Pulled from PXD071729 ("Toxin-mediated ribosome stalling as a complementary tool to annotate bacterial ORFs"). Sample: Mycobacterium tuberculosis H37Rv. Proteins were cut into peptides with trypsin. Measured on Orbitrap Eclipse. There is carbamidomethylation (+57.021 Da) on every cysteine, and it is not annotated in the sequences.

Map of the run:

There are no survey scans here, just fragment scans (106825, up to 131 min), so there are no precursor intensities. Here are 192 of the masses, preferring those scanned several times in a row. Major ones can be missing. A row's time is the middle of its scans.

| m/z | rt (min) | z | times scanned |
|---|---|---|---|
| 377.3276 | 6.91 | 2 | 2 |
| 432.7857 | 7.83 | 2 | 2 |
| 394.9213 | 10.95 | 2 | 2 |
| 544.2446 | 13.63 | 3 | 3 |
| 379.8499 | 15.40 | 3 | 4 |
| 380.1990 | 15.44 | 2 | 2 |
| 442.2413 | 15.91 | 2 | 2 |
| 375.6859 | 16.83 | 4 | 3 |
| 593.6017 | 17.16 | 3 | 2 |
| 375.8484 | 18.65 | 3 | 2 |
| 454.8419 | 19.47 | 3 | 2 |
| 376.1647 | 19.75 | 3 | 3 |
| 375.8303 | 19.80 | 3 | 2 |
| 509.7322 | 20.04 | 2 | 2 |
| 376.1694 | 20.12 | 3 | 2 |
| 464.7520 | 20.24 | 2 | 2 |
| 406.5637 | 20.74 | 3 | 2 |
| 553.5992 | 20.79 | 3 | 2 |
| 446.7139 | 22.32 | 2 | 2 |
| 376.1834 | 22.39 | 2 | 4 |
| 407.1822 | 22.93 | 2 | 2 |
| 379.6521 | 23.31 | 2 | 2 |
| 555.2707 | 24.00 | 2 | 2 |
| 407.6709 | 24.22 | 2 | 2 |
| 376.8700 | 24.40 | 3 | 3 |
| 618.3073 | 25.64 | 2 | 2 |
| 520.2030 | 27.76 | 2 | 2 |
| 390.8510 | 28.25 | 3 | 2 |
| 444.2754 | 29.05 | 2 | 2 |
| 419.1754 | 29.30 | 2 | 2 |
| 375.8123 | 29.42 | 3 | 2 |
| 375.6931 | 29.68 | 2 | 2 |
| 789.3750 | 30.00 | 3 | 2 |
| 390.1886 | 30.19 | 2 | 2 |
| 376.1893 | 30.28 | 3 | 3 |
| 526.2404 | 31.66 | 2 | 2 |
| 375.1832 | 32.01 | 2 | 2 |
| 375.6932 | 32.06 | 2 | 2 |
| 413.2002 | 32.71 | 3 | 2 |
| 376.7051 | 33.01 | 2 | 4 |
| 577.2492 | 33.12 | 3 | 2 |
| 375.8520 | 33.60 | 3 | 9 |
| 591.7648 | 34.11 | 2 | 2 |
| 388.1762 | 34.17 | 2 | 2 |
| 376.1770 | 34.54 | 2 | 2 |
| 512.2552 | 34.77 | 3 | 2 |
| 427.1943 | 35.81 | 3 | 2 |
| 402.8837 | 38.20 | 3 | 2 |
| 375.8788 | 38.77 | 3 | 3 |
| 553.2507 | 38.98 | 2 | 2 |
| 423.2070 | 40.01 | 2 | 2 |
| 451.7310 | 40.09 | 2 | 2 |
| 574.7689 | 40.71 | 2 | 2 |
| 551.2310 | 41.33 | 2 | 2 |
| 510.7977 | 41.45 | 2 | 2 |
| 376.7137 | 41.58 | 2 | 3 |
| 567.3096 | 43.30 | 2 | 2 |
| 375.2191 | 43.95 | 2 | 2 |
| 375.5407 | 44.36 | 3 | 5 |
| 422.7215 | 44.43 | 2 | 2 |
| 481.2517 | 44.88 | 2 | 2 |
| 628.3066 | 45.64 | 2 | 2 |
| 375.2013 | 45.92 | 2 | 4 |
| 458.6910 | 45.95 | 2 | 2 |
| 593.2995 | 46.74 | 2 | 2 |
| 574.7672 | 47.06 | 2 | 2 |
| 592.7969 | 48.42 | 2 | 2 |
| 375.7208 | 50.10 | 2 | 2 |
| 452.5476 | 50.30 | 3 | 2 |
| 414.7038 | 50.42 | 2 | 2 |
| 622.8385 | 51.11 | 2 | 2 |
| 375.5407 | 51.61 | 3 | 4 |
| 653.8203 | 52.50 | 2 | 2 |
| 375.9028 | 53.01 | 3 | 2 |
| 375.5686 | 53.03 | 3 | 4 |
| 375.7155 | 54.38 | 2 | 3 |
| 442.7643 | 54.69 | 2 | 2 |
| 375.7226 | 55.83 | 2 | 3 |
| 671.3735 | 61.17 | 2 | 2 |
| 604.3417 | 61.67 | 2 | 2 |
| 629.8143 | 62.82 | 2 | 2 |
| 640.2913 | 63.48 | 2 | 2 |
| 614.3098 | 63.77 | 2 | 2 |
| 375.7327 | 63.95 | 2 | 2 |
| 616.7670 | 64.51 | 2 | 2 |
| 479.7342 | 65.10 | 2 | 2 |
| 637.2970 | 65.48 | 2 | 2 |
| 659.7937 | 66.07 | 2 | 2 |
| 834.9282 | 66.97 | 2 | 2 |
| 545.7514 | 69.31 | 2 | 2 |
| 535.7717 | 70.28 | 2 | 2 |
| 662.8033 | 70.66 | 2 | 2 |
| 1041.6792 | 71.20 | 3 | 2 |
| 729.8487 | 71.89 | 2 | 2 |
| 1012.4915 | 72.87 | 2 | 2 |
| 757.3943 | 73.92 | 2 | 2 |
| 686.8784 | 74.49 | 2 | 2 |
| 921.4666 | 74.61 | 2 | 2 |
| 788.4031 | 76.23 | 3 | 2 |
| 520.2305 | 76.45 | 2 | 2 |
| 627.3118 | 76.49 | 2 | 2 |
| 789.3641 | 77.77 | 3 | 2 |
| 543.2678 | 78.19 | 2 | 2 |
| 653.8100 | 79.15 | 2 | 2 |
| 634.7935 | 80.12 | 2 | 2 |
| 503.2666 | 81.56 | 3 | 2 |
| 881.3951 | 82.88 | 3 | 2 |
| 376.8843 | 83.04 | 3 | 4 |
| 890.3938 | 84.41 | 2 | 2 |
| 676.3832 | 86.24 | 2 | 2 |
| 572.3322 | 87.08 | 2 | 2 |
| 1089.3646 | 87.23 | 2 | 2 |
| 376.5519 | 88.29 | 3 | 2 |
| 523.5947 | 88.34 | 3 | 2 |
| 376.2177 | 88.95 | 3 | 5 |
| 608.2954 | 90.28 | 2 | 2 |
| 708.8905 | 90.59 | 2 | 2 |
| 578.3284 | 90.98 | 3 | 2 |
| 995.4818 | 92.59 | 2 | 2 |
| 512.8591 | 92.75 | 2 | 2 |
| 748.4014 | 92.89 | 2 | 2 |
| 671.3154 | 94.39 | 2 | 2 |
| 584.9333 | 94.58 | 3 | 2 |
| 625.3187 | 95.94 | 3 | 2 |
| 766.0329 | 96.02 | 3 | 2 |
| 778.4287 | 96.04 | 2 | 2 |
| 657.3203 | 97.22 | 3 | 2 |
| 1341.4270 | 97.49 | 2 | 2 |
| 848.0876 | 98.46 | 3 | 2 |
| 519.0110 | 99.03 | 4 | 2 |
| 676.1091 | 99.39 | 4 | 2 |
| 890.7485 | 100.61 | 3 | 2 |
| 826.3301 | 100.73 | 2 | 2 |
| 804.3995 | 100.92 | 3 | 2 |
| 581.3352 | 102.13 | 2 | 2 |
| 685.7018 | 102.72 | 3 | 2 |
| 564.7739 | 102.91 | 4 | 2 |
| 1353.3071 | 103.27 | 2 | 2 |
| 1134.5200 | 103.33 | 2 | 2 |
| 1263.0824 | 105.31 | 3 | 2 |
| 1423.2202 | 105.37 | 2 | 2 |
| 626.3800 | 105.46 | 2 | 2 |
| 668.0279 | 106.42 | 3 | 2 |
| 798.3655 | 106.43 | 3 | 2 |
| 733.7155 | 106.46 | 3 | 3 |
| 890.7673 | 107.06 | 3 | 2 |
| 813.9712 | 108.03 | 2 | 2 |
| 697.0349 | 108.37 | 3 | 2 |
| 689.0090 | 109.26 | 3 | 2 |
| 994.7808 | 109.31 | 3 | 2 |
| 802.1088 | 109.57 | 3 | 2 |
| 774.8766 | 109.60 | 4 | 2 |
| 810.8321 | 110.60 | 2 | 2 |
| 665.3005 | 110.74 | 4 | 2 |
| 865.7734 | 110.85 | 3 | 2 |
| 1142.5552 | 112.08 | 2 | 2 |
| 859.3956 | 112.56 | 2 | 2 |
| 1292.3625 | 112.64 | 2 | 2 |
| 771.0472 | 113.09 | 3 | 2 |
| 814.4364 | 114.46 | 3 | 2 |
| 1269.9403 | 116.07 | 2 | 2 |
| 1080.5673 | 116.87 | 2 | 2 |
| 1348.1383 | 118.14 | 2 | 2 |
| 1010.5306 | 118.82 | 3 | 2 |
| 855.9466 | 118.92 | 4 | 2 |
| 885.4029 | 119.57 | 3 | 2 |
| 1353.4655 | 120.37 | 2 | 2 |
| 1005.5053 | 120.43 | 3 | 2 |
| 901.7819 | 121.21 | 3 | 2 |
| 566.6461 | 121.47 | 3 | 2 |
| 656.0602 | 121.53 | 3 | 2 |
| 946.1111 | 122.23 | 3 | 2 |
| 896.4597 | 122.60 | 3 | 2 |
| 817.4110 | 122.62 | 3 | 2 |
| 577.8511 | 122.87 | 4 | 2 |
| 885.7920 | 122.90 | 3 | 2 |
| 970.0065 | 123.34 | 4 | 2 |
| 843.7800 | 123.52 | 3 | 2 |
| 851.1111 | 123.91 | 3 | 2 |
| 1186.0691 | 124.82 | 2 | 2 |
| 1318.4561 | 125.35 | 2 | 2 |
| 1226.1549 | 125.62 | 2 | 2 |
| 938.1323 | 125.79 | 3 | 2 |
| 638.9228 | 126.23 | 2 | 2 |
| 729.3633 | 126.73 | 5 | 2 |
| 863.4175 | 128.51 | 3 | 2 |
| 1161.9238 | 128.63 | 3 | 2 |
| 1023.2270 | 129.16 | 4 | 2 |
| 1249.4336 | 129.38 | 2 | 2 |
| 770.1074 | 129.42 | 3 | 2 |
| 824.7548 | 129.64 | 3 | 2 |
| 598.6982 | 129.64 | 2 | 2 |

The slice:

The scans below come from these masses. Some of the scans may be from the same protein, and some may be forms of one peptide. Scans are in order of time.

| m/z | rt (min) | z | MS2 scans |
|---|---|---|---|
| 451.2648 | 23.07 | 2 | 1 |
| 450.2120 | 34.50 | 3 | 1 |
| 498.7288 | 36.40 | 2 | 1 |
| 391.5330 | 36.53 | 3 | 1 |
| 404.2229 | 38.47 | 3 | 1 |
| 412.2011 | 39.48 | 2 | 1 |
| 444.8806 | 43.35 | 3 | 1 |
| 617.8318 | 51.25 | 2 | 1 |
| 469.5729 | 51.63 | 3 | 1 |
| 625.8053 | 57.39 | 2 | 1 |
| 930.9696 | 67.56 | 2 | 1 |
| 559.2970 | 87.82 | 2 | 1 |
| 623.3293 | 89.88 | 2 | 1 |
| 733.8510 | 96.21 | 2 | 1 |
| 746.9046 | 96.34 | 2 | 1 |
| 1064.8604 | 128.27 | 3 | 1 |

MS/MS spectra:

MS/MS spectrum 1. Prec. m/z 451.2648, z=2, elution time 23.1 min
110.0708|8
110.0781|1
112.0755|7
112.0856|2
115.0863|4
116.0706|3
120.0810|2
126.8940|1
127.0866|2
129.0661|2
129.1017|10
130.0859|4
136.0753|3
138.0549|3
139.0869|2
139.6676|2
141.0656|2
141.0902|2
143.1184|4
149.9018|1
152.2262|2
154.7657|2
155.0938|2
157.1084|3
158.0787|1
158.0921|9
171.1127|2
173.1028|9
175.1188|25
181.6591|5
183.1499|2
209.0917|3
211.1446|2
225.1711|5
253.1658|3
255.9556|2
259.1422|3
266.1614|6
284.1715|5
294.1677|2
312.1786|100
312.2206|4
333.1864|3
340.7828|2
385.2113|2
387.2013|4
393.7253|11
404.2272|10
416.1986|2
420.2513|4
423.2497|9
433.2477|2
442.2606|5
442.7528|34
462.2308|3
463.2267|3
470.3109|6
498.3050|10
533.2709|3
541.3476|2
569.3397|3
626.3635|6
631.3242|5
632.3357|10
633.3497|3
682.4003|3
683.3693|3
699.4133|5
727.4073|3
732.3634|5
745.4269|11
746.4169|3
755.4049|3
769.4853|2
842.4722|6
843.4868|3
Annotated peaks: 175.12 = y1 | 333.19 = y3 | 404.23 = y4 | 533.27 = y5 | 632.34 = y6 | 745.43 = y7 | 498.31 = b4 | 569.34 = b5 | 626.36 = b6 | 727.41 = b7 | 157.11 = y1-H2O | 158.09 = y1-NH3 | 259.14 = y2-NH3 | 387.20 = y4-NH3 | 253.17 = b2-NH3 | 470.31 = a4 | 541.35 = a5 | 699.41 = a7 | 442.26 = precursor-H2O++ | 442.75 = precursor-NH3++ | 112.09 = imm(R-NH3)
First choice: RLVEAGTR (prob. 0.99)

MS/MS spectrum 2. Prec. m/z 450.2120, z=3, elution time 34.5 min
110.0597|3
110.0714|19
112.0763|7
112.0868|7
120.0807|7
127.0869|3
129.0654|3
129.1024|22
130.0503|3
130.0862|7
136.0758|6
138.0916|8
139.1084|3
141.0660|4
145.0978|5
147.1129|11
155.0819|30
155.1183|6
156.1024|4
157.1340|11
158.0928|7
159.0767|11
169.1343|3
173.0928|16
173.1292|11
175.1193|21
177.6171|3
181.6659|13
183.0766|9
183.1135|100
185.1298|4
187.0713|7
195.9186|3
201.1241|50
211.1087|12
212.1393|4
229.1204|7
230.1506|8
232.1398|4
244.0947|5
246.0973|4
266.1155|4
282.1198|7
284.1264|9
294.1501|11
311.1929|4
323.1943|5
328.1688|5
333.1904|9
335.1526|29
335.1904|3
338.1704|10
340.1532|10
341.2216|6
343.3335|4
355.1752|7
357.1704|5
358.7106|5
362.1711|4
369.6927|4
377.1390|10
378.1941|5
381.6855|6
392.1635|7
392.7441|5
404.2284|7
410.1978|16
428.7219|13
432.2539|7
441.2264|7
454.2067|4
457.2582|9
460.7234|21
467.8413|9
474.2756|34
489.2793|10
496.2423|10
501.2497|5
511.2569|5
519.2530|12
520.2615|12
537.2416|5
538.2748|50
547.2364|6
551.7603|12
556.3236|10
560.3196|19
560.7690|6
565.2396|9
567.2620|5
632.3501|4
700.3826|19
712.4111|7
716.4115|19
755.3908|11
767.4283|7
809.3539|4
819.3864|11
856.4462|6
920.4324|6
Annotated peaks: 147.11 = y1 | 294.15 = y2 | 441.23 = y3 | 538.27 = y4 | 338.17 = y5++ | 381.69 = y6++ | 819.39 = y7 | 410.20 = y7++ | 920.43 = y8 | 460.72 = y8++ | 496.24 = y9++ | 560.77 = y10++ | 229.12 = b2 | 129.10 = y1-H2O | 130.09 = y1-NH3 | 230.15 = y2-CH4SO | 474.28 = y4-CH4SO | 520.26 = y4-H2O | 755.39 = y7-CH4SO | 428.72 = y8-CH4SO++ | 551.76 = y10-H2O++ | 211.11 = b2-H2O | 340.15 = b3-H2O | 201.12 = a2 | 282.12 = internal-GSH | 110.07 = imm(H) | 120.08 = imm(F)
First choice: EVEATGSHPFM(ox)K (prob. 0.99)

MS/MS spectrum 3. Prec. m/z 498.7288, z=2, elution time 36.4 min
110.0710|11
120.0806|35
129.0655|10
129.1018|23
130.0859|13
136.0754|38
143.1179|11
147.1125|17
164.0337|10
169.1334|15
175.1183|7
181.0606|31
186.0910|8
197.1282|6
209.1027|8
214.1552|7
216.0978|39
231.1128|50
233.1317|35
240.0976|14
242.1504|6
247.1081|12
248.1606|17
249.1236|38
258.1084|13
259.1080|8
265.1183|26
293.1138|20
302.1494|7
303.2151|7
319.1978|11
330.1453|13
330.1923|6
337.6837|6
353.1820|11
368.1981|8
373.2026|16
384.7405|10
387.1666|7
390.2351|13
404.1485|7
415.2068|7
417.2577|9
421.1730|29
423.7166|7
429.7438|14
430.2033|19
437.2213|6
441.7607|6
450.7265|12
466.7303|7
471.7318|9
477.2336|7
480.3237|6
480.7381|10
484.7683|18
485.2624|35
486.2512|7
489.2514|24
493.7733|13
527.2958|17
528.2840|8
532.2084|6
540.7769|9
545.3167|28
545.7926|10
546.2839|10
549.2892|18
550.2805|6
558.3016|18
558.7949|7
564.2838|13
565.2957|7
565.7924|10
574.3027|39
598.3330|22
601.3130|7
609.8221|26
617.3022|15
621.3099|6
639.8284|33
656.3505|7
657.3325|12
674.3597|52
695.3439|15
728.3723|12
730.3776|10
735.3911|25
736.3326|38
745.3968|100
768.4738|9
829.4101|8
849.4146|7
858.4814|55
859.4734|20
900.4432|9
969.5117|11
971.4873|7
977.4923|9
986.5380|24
Annotated peaks: 147.11 = y1 | 564.28 = y5 | 736.33 = y7 | 849.41 = y8 | 129.10 = y1-H2O | 130.09 = y1-NH3 | 489.25 = y4-H2O | 197.13 = b2-CH4SO | 233.13 = a2 | 466.73 = precursor-CH4SO++
First choice: M(ox)IGDGSCLK (prob. 0.90)
Further peaks fit a co-eluting peptide: SQYEQLAEQNRK/3 at m/z 498.58, with 216.10 = b2 | 303.22 = y2 | 417.26 = y3 | 545.32 = y4 | 674.36 = y5 | 745.40 = y6 | 858.48 = y7 | 986.54 = y8

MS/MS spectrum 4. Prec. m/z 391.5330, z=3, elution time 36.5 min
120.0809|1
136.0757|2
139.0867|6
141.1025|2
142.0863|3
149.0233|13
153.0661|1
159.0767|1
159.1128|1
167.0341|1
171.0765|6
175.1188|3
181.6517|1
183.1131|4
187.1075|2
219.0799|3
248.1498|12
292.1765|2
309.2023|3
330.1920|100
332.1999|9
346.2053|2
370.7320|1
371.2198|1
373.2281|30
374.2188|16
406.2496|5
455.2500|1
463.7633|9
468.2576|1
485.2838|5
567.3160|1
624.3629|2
Annotated peaks: 175.12 = y1 | 485.28 = y4 | 370.73 = y6++ | 406.25 = y7++ | 463.76 = y8++ | 468.26 = y4-NH3 | 624.36 = y5-NH3 | 455.25 = y8-NH3++ | 219.08 = a2
First choice: DMDAVRPVNR (prob. 0.90)

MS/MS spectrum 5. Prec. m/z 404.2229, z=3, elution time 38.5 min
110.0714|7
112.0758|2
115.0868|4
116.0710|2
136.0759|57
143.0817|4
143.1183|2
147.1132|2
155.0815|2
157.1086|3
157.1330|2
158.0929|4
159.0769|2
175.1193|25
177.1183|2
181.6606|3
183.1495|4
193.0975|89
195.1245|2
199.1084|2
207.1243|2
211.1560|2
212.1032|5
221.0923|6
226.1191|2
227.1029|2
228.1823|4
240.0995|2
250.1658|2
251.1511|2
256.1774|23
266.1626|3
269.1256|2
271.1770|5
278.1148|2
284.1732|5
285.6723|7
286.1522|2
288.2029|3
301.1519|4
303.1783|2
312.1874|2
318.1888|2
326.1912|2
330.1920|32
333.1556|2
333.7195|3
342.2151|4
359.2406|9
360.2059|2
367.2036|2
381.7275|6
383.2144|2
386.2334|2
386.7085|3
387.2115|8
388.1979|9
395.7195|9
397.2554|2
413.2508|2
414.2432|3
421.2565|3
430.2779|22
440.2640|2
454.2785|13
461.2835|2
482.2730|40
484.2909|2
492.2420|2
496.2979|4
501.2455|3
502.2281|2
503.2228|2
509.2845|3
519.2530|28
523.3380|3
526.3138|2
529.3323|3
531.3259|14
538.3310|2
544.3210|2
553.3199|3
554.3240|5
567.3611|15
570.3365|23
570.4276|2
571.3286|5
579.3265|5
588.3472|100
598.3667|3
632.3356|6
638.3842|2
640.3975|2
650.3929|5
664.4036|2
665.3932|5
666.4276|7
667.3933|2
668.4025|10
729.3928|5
Annotated peaks: 175.12 = y1 | 303.18 = y2 | 519.25 = y4 | 632.34 = y5 | 729.39 = y6 | 256.18 = b2 | 177.12 = b3++ | 482.27 = b4 | 579.33 = b5 | 157.11 = y1-H2O | 158.09 = y1-NH3 | 286.15 = y2-NH3 | 501.25 = y4-H2O | 502.23 = y4-NH3 | 228.18 = a2 | 454.28 = a4
First choice: RVPEPIDTQR (prob. 0.99)
Further peaks fit a co-eluting peptide: GYGTAALR/2 at m/z 404.72, with 221.09 = b2 | 278.11 = b3 | 288.20 = y2 | 359.24 = y3 | 430.28 = y4 | 531.33 = y5 | 588.35 = y6

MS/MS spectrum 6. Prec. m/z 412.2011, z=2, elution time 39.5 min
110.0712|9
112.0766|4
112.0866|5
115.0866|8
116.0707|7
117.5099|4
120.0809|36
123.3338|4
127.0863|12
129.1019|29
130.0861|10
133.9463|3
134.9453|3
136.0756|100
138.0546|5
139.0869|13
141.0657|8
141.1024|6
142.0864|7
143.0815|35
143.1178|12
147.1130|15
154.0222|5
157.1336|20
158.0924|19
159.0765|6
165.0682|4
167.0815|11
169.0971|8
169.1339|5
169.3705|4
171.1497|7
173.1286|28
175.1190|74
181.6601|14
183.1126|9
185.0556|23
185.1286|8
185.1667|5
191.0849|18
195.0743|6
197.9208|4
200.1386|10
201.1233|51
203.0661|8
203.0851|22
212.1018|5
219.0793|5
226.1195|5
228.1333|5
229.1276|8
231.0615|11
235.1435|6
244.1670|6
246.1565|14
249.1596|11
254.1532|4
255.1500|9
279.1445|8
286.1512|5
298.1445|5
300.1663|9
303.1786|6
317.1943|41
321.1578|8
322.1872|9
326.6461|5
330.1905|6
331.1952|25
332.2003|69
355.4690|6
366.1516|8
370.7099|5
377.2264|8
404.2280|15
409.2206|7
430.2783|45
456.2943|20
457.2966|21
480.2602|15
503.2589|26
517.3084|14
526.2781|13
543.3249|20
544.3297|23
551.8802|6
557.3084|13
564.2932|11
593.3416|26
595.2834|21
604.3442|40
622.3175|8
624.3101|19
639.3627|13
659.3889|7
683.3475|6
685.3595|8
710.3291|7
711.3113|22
Annotated peaks: 175.12 = y1 | 246.16 = y2 | 317.19 = y3 | 430.28 = y4 | 593.34 = y5 | 231.06 = b2 | 158.09 = y1-NH3 | 229.13 = y2-NH3 | 300.17 = y3-NH3 | 203.07 = a2 | 112.09 = imm(R-NH3) | 136.08 = imm(Y)
First choice: DDYLAAR (prob. 0.99)

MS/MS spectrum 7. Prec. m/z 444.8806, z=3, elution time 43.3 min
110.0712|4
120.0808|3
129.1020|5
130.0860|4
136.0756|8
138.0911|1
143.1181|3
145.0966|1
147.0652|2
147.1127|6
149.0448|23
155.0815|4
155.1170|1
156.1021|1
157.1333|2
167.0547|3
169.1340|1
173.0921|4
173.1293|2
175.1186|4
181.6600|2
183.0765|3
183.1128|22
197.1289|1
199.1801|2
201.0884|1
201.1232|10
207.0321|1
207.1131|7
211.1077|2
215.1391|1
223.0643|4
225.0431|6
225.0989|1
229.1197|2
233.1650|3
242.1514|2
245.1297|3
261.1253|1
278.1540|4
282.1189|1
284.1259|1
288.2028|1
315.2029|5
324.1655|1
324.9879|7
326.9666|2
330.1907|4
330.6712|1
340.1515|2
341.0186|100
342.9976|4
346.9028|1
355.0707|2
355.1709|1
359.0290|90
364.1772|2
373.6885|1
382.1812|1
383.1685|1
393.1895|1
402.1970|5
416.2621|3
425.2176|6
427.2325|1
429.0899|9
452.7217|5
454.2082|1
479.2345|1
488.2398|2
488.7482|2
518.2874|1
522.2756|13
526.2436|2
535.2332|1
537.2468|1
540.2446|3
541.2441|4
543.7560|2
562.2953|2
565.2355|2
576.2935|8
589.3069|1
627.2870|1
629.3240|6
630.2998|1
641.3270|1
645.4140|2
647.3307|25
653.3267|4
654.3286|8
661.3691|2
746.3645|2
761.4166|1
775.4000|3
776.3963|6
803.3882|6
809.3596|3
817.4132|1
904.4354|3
Against scan 2, this peptide measures about 15.99 Da lighter. Shared peaks include that scan's b2 and y1. Moved by the same mass, divided by the ion's charge: scan 2's y2 to 278.15, y4 to 522.28, y6++ to 373.69, y7 to 803.39, y7++ to 402.20.
Annotated peaks: 147.11 = y1 | 278.15 = y2 | 425.22 = y3 | 522.28 = y4 | 746.36 = y6 | 373.69 = y6++ | 803.39 = y7 | 402.20 = y7++ | 904.44 = y8 | 452.72 = y8++ | 488.24 = y9++ | 229.12 = b2 | 129.10 = y1-H2O | 130.09 = y1-NH3 | 261.13 = y2-NH3 | 393.19 = y7-H2O++ | 479.23 = y9-H2O++ | 543.76 = y10-H2O++ | 211.11 = b2-H2O | 340.15 = b3-H2O | 201.12 = a2 | 110.07 = imm(H) | 120.08 = imm(F)
First choice: EVEATGSHPFMK (prob. 0.99)

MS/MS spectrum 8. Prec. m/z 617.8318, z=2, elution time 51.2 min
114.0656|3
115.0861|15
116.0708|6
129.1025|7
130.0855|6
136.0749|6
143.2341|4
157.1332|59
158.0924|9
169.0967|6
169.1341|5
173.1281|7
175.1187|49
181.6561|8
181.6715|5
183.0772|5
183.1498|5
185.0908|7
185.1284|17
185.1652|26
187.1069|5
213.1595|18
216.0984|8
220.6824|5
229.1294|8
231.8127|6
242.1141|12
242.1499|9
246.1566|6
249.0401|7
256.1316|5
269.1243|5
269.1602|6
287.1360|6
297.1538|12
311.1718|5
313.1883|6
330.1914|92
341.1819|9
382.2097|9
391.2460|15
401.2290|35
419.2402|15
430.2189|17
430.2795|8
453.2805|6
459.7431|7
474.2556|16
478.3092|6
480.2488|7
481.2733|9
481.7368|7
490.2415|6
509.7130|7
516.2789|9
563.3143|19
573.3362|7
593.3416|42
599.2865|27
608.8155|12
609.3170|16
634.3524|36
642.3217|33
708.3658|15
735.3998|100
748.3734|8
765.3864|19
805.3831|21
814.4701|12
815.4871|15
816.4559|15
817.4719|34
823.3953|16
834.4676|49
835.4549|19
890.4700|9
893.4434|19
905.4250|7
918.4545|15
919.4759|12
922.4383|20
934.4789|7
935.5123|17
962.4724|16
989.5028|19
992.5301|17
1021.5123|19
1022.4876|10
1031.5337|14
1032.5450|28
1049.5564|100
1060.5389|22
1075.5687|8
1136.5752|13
Against scan 6, this peptide measures about 411.26 Da heavier. The peaks in common include that scan's y1, y2, y4 and y5. Shifted by that mass: that scan's b2 to 642.32 (b6 here).
Annotated peaks: 175.12 = y1 | 246.16 = y2 | 430.28 = y4 | 593.34 = y5 | 708.37 = y6 | 823.40 = y7 | 642.32 = b6 | 805.38 = b7 | 918.45 = b8 | 459.74 = b8++ | 989.50 = b9 | 1060.54 = b10 | 158.09 = y1-NH3 | 229.13 = y2-NH3 | 962.47 = y8-NH3 | 481.74 = y8-NH3++ | 1075.57 = y9-NH3 | 115.09 = a2 | 890.47 = a8 | 1032.55 = a10 | 609.32 = precursor-NH3++ | 136.07 = imm(Y)
First choice: AAIRDDYLAAR (prob. 0.99)
Further peaks fit a co-eluting peptide: ALGGTVTATTSVR/2 at m/z 617.34, with 185.13 = b2 | 242.15 = b3 | 563.31 = y5 | 634.35 = y6 | 735.40 = y7 | 834.47 = y8 | 935.51 = y9 | 1049.56 = y11

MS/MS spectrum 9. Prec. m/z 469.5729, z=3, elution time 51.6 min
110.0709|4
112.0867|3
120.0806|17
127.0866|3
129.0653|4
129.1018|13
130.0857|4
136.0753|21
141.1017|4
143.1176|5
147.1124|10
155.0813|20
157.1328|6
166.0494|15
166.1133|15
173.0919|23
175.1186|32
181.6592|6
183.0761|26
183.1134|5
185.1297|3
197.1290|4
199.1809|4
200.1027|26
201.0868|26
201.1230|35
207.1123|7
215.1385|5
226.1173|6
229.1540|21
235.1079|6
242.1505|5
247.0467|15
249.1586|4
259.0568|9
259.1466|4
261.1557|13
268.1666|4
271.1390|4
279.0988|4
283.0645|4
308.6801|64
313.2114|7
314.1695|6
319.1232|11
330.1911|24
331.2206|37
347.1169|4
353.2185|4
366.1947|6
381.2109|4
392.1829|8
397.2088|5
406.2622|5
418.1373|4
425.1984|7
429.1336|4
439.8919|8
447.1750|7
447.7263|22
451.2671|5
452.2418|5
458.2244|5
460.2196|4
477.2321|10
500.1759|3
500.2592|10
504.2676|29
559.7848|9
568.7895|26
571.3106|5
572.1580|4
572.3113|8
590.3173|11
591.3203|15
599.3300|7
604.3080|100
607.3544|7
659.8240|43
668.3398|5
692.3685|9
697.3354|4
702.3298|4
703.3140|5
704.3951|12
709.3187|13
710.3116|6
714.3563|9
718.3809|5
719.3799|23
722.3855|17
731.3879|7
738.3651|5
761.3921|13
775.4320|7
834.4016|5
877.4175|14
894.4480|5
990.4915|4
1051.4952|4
Annotated peaks: 175.12 = y1 | 331.22 = y2 | 166.11 = y2++ | 259.15 = y4++ | 308.68 = y5++ | 731.39 = y6 | 366.19 = y6++ | 894.45 = y7 | 447.73 = y7++ | 504.27 = y8++ | 568.79 = y9++ | 604.31 = y10++ | 668.34 = y11++ | 200.10 = b2 | 271.14 = b3 | 313.21 = y2-H2O | 500.26 = y4-NH3 | 599.33 = y5-NH3 | 714.36 = y6-NH3 | 877.42 = y7-NH3 | 990.49 = y8-NH3 | 559.78 = y9-H2O++ | 659.82 = y11-NH3++ | 183.08 = b2-NH3 | 173.09 = internal-AE-CO | 201.09 = internal-AE | 279.10 = internal-YD | 314.17 = internal-AEI | 392.18 = internal-IYD | 477.23 = internal-AEIY | 112.09 = imm(R-NH3) | 136.08 = imm(Y)
First choice: AQAEIYDVADRR (prob. 0.99)

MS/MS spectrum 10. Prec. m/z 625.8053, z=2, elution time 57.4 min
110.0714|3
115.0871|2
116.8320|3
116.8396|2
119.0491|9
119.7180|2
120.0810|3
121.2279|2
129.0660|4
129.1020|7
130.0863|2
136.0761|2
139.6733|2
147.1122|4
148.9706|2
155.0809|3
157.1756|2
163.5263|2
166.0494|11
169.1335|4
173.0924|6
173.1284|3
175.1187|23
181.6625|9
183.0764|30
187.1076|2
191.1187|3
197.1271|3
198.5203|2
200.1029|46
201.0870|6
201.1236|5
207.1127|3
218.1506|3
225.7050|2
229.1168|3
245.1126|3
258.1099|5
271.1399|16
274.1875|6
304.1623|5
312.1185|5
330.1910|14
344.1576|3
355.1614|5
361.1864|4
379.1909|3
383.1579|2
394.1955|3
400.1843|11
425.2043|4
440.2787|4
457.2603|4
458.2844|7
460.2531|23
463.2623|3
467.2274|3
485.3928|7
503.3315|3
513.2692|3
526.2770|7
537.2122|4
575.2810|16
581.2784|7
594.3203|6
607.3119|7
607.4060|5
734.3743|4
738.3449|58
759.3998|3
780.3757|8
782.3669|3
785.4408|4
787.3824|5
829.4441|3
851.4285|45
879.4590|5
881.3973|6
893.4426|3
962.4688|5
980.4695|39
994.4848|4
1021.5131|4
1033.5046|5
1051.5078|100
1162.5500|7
Compared with scan 9, the neutral mass is about 156.10 Da lighter. Recurring here: scan 9's b2, b3 and y1. Moved by the same mass: scan 9's y6 to 575.28 (y5 here), y7 to 738.34 (y6 here).
Annotated peaks: 175.12 = y1 | 361.19 = y3 | 460.25 = y4 | 575.28 = y5 | 738.34 = y6 | 851.43 = y7 | 980.47 = y8 | 1051.51 = y9 | 200.10 = b2 | 271.14 = b3 | 400.18 = b4 | 513.27 = b5 | 344.16 = y3-NH3 | 962.47 = y8-H2O | 1033.50 = y9-H2O | 1162.55 = y10-NH3 | 581.28 = y10-H2O++ | 183.08 = b2-NH3 | 383.16 = b4-NH3 | 173.09 = internal-AE-CO | 201.09 = internal-AE | 136.08 = imm(Y)
First choice: AQAEIYDVADR (prob. 0.99)

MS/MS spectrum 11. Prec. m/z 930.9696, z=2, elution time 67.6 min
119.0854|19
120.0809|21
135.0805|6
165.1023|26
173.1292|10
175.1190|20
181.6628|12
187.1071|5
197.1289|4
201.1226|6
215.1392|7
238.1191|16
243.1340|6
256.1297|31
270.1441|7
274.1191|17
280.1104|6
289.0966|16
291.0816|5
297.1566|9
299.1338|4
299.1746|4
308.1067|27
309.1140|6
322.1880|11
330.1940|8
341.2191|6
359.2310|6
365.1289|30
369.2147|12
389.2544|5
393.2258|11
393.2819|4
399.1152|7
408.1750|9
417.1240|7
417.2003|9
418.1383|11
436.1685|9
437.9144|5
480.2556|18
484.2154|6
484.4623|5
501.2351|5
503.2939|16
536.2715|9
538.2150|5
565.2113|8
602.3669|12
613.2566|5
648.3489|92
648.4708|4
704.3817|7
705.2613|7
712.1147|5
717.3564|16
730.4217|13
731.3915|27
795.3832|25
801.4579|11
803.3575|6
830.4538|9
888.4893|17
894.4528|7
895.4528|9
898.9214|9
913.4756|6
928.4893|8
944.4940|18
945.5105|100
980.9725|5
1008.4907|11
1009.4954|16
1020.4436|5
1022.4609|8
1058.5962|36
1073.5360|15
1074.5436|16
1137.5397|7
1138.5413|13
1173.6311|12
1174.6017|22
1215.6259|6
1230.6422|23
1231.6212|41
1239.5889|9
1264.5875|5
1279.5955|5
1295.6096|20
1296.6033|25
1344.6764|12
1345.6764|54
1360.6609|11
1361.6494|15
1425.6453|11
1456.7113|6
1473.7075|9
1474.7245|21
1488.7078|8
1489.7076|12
Annotated peaks: 175.12 = y1 | 389.25 = y3 | 503.29 = y4 | 602.37 = y5 | 730.42 = y6 | 801.46 = y7 | 888.49 = y8 | 945.51 = y9 | 1058.60 = y10 | 1173.63 = y11 | 1230.64 = y12 | 1345.68 = y13 | 1474.72 = y14 | 187.11 = b2 | 928.49 = y9-NH3 | 1456.71 = y14-H2O | 256.13 = b3-H2O | 369.21 = b4-H2O | 417.12 = internal-EN(deam)GD | 417.20 = internal-SSIE
First choice: VSSIEN(deam)GDIGSAQVNTLR (prob. 0.95)

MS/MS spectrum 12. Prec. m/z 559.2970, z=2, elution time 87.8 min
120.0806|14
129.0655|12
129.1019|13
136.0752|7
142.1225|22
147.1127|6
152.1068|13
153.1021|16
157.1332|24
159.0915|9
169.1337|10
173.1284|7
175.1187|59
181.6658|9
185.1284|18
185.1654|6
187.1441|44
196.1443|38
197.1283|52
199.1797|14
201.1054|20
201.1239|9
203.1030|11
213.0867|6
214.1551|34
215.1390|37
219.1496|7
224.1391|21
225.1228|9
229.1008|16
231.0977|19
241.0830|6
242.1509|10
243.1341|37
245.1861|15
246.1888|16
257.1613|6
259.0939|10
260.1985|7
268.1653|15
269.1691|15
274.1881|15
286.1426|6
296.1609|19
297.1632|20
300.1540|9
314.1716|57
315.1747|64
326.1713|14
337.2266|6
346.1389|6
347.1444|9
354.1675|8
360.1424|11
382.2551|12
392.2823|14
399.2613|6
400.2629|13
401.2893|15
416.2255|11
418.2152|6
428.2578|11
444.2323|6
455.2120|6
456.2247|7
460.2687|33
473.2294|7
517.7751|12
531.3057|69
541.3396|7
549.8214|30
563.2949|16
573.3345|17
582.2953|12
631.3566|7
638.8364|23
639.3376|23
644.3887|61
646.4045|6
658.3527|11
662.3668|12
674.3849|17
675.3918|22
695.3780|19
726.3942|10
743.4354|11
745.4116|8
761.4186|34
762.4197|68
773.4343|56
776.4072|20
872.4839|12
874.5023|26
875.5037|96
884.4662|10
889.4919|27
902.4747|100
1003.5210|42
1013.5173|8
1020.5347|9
Annotated peaks: 175.12 = y1 | 416.23 = y4 | 563.29 = y5 | 662.37 = y6 | 776.41 = y7 | 889.49 = y8 | 1020.53 = y9 | 229.10 = b2 | 456.22 = b4 | 201.11 = a2 | 120.08 = imm(F)
First choice: PMINVFPSGR (prob. 0.90)

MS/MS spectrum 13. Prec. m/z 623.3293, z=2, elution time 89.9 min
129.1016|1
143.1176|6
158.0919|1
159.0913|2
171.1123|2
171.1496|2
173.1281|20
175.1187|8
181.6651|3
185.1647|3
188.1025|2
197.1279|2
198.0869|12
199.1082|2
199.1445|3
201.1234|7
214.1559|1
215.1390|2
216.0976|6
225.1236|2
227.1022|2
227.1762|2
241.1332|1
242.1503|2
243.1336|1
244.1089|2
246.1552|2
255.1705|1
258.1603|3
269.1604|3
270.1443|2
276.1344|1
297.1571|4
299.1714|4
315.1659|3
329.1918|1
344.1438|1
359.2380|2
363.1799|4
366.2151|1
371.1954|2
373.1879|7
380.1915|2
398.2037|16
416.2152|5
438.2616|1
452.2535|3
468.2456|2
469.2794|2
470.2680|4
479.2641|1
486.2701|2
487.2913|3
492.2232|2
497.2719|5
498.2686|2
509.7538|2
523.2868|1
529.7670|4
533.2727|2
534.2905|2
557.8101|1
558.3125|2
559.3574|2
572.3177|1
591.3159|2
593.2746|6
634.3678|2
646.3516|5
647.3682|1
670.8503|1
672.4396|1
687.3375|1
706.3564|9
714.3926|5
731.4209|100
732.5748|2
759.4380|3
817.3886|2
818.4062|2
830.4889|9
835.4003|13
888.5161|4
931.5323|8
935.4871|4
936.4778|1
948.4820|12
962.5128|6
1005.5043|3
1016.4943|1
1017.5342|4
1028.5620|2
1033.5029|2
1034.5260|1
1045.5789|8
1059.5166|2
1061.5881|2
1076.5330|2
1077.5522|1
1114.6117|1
Annotated peaks: 175.12 = y1 | 246.16 = y2 | 359.24 = y3 | 559.36 = y5 | 672.44 = y6 | 888.52 = y8 | 1114.61 = y10 | 557.81 = y10++ | 158.09 = y1-NH3 | 558.31 = y10++ M+1
First choice: MPESELISLAR (prob. 0.90)
Further peaks fit a co-eluting peptide: SLNTVPFQIAR/2 at m/z 623.35, with 201.12 = b2 | 315.17 = b3 | 416.22 = b4 | 634.37 = y5 | 731.42 = y6 | 830.49 = y7 | 931.53 = y8 | 1045.58 = y9

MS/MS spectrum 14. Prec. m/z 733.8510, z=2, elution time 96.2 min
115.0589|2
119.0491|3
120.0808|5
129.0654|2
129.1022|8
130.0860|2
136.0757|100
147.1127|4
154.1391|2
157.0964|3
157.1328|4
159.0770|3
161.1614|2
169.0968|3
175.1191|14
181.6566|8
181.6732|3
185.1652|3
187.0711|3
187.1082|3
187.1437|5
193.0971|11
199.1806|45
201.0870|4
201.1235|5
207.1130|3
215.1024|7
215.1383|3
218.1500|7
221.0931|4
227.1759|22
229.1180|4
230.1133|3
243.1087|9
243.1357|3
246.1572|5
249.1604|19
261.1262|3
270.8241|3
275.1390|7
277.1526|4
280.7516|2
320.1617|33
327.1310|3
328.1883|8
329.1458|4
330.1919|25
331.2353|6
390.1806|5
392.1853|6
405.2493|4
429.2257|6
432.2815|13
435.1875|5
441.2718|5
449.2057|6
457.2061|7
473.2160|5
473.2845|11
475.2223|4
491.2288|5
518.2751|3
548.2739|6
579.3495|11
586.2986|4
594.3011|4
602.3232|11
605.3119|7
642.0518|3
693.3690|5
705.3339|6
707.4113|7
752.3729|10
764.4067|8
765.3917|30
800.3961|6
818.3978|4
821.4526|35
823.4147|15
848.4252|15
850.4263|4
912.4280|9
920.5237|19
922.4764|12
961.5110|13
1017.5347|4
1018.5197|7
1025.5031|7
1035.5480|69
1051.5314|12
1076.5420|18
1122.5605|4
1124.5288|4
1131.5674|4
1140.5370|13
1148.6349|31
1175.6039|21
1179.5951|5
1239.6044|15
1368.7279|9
Annotated peaks: 175.12 = y1 | 605.31 = y5 | 752.37 = y6 | 823.41 = y7 | 922.48 = y8 | 1051.53 = y9 | 1122.56 = y10 | 1179.60 = y11 | 187.07 = b2 | 327.13 = b4-H2O | 159.08 = a2 | 120.08 = imm(F)
First choice: ADTGAEVAFGELMR (prob. 0.90)
Further peaks fit a co-eluting peptide: VGYIDVNQFTLAK/2 at m/z 734.40, with 147.11 = y1 | 157.10 = b2 | 218.15 = y2 | 320.16 = b3 | 331.24 = y3 | 432.28 = y4 | 548.27 = b5 | 579.35 = y5 | 707.41 = y6 | 821.45 = y7 | 920.52 = y8 | 1035.55 = y9 | 1148.63 = y10

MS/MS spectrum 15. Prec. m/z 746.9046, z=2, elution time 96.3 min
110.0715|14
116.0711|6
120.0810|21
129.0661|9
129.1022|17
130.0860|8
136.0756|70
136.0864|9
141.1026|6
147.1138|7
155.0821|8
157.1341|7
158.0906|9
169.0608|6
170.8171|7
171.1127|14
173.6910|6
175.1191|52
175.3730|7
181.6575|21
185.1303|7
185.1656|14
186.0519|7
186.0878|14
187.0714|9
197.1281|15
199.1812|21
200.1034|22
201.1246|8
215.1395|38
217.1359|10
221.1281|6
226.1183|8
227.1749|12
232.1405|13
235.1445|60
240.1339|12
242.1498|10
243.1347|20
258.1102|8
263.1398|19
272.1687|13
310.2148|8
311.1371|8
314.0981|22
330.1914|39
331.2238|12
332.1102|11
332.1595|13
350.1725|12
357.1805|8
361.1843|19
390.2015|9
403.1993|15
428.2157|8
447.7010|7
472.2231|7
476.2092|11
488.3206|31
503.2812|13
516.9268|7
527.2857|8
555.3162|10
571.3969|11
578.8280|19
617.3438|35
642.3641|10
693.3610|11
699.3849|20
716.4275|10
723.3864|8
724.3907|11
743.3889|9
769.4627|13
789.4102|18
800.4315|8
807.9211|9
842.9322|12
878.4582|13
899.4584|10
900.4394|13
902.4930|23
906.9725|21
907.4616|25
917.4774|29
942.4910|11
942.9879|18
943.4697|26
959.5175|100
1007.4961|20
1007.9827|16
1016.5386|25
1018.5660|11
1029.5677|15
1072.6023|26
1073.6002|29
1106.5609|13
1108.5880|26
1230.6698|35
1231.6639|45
Annotated peaks: 175.12 = y1 | 488.32 = y4 | 716.43 = y6 | 902.49 = y8 | 959.52 = y9 | 1072.60 = y10 | 1230.67 = y12 | 263.14 = b2 | 350.17 = b3 | 158.09 = y1-NH3 | 942.49 = y9-NH3 | 332.16 = b3-H2O | 403.20 = b4-H2O | 235.14 = a2 | 242.15 = internal-ALG | 357.18 = internal-LGGE | 136.08 = imm(Y) | 1073.60 = y10 M+1 | 1231.66 = y12 M+1
First choice: YVSALGGELDITVR (prob. 0.99)
Further peaks fit a co-eluting peptide: DDTFVQTLVDEGR/2 at m/z 747.86, with 232.14 = y2 | 332.11 = b3 | 361.18 = y3 | 476.21 = y4 | 789.41 = y7 | 1016.54 = y9

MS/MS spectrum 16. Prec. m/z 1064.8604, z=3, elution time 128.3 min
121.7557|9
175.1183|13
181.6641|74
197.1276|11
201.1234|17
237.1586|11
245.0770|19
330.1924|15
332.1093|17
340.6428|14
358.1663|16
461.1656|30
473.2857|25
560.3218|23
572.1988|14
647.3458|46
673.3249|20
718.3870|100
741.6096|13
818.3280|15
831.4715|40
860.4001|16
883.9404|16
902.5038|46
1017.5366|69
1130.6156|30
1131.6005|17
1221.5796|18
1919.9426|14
Annotated peaks: 175.12 = y1 | 473.29 = y5 | 560.32 = y6 | 647.35 = y7 | 718.39 = y8 | 831.47 = y9 | 902.50 = y10 | 1017.54 = y11 | 1130.62 = y12 | 860.40 = y17++ | 201.12 = b2 | 673.32 = b6-H2O | 245.08 = internal-ED | 332.11 = internal-SED
First choice: LSEDFVALEDLLQPTM(ox)DEIDAIASSGGLAR (prob. 0.90)

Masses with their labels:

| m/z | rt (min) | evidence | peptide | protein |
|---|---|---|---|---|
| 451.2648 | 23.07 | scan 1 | RLVEAGTR | dnaB |
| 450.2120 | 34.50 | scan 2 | EVEATGSHPFM(ox)K | dnaB |
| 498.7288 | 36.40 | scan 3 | M(ox)IGDGSCLK | dnaB |
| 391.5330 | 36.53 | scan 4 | DMDAVRPVNR | higA2 |
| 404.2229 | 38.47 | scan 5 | RVPEPIDTQR | dnaB |
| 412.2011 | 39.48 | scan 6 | DDYLAAR | dnaB (or a close relative) |
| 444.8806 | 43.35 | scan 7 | EVEATGSHPFMK | dnaB |
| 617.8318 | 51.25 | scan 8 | AAIRDDYLAAR | dnaB |
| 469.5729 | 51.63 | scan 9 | AQAEIYDVADRR | dnaB |
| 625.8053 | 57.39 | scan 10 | AQAEIYDVADR | dnaB |
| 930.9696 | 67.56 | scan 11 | VSSIEN(deam)GDIGSAQVNTLR | higA2 |
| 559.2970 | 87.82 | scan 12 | PMINVFPSGR | dnaB |
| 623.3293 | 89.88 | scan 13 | MPESELISLAR | dnaB |
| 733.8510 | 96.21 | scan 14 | ADTGAEVAFGELMR | dnaB |
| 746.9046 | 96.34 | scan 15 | YVSALGGELDITVR | higA2 |
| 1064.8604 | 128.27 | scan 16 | LSEDFVALEDLLQPTM(ox)DEIDAIASSGGLAR | dnaB |

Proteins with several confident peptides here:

- Scans 1, 2, 3, 5, 6, 7, 8, 9, 10, 12, 13, 14 and 16: 12 peptides of Replicative DNA helicase DnaB (dnaB, P9WMR3). These scans cover residues 131-138, 159-200, 410-423, 443-452, 465-476, 497-526 and 553-563 of its 874 residues. 1 of the peptides could also come from a close relative.
- Scans 4, 11 and 15: 3 peptides of Putative antitoxin HigA2 (higA2, O53467). These scans cover residues 7-16, 60-77 and 79-92 of its 101 residues.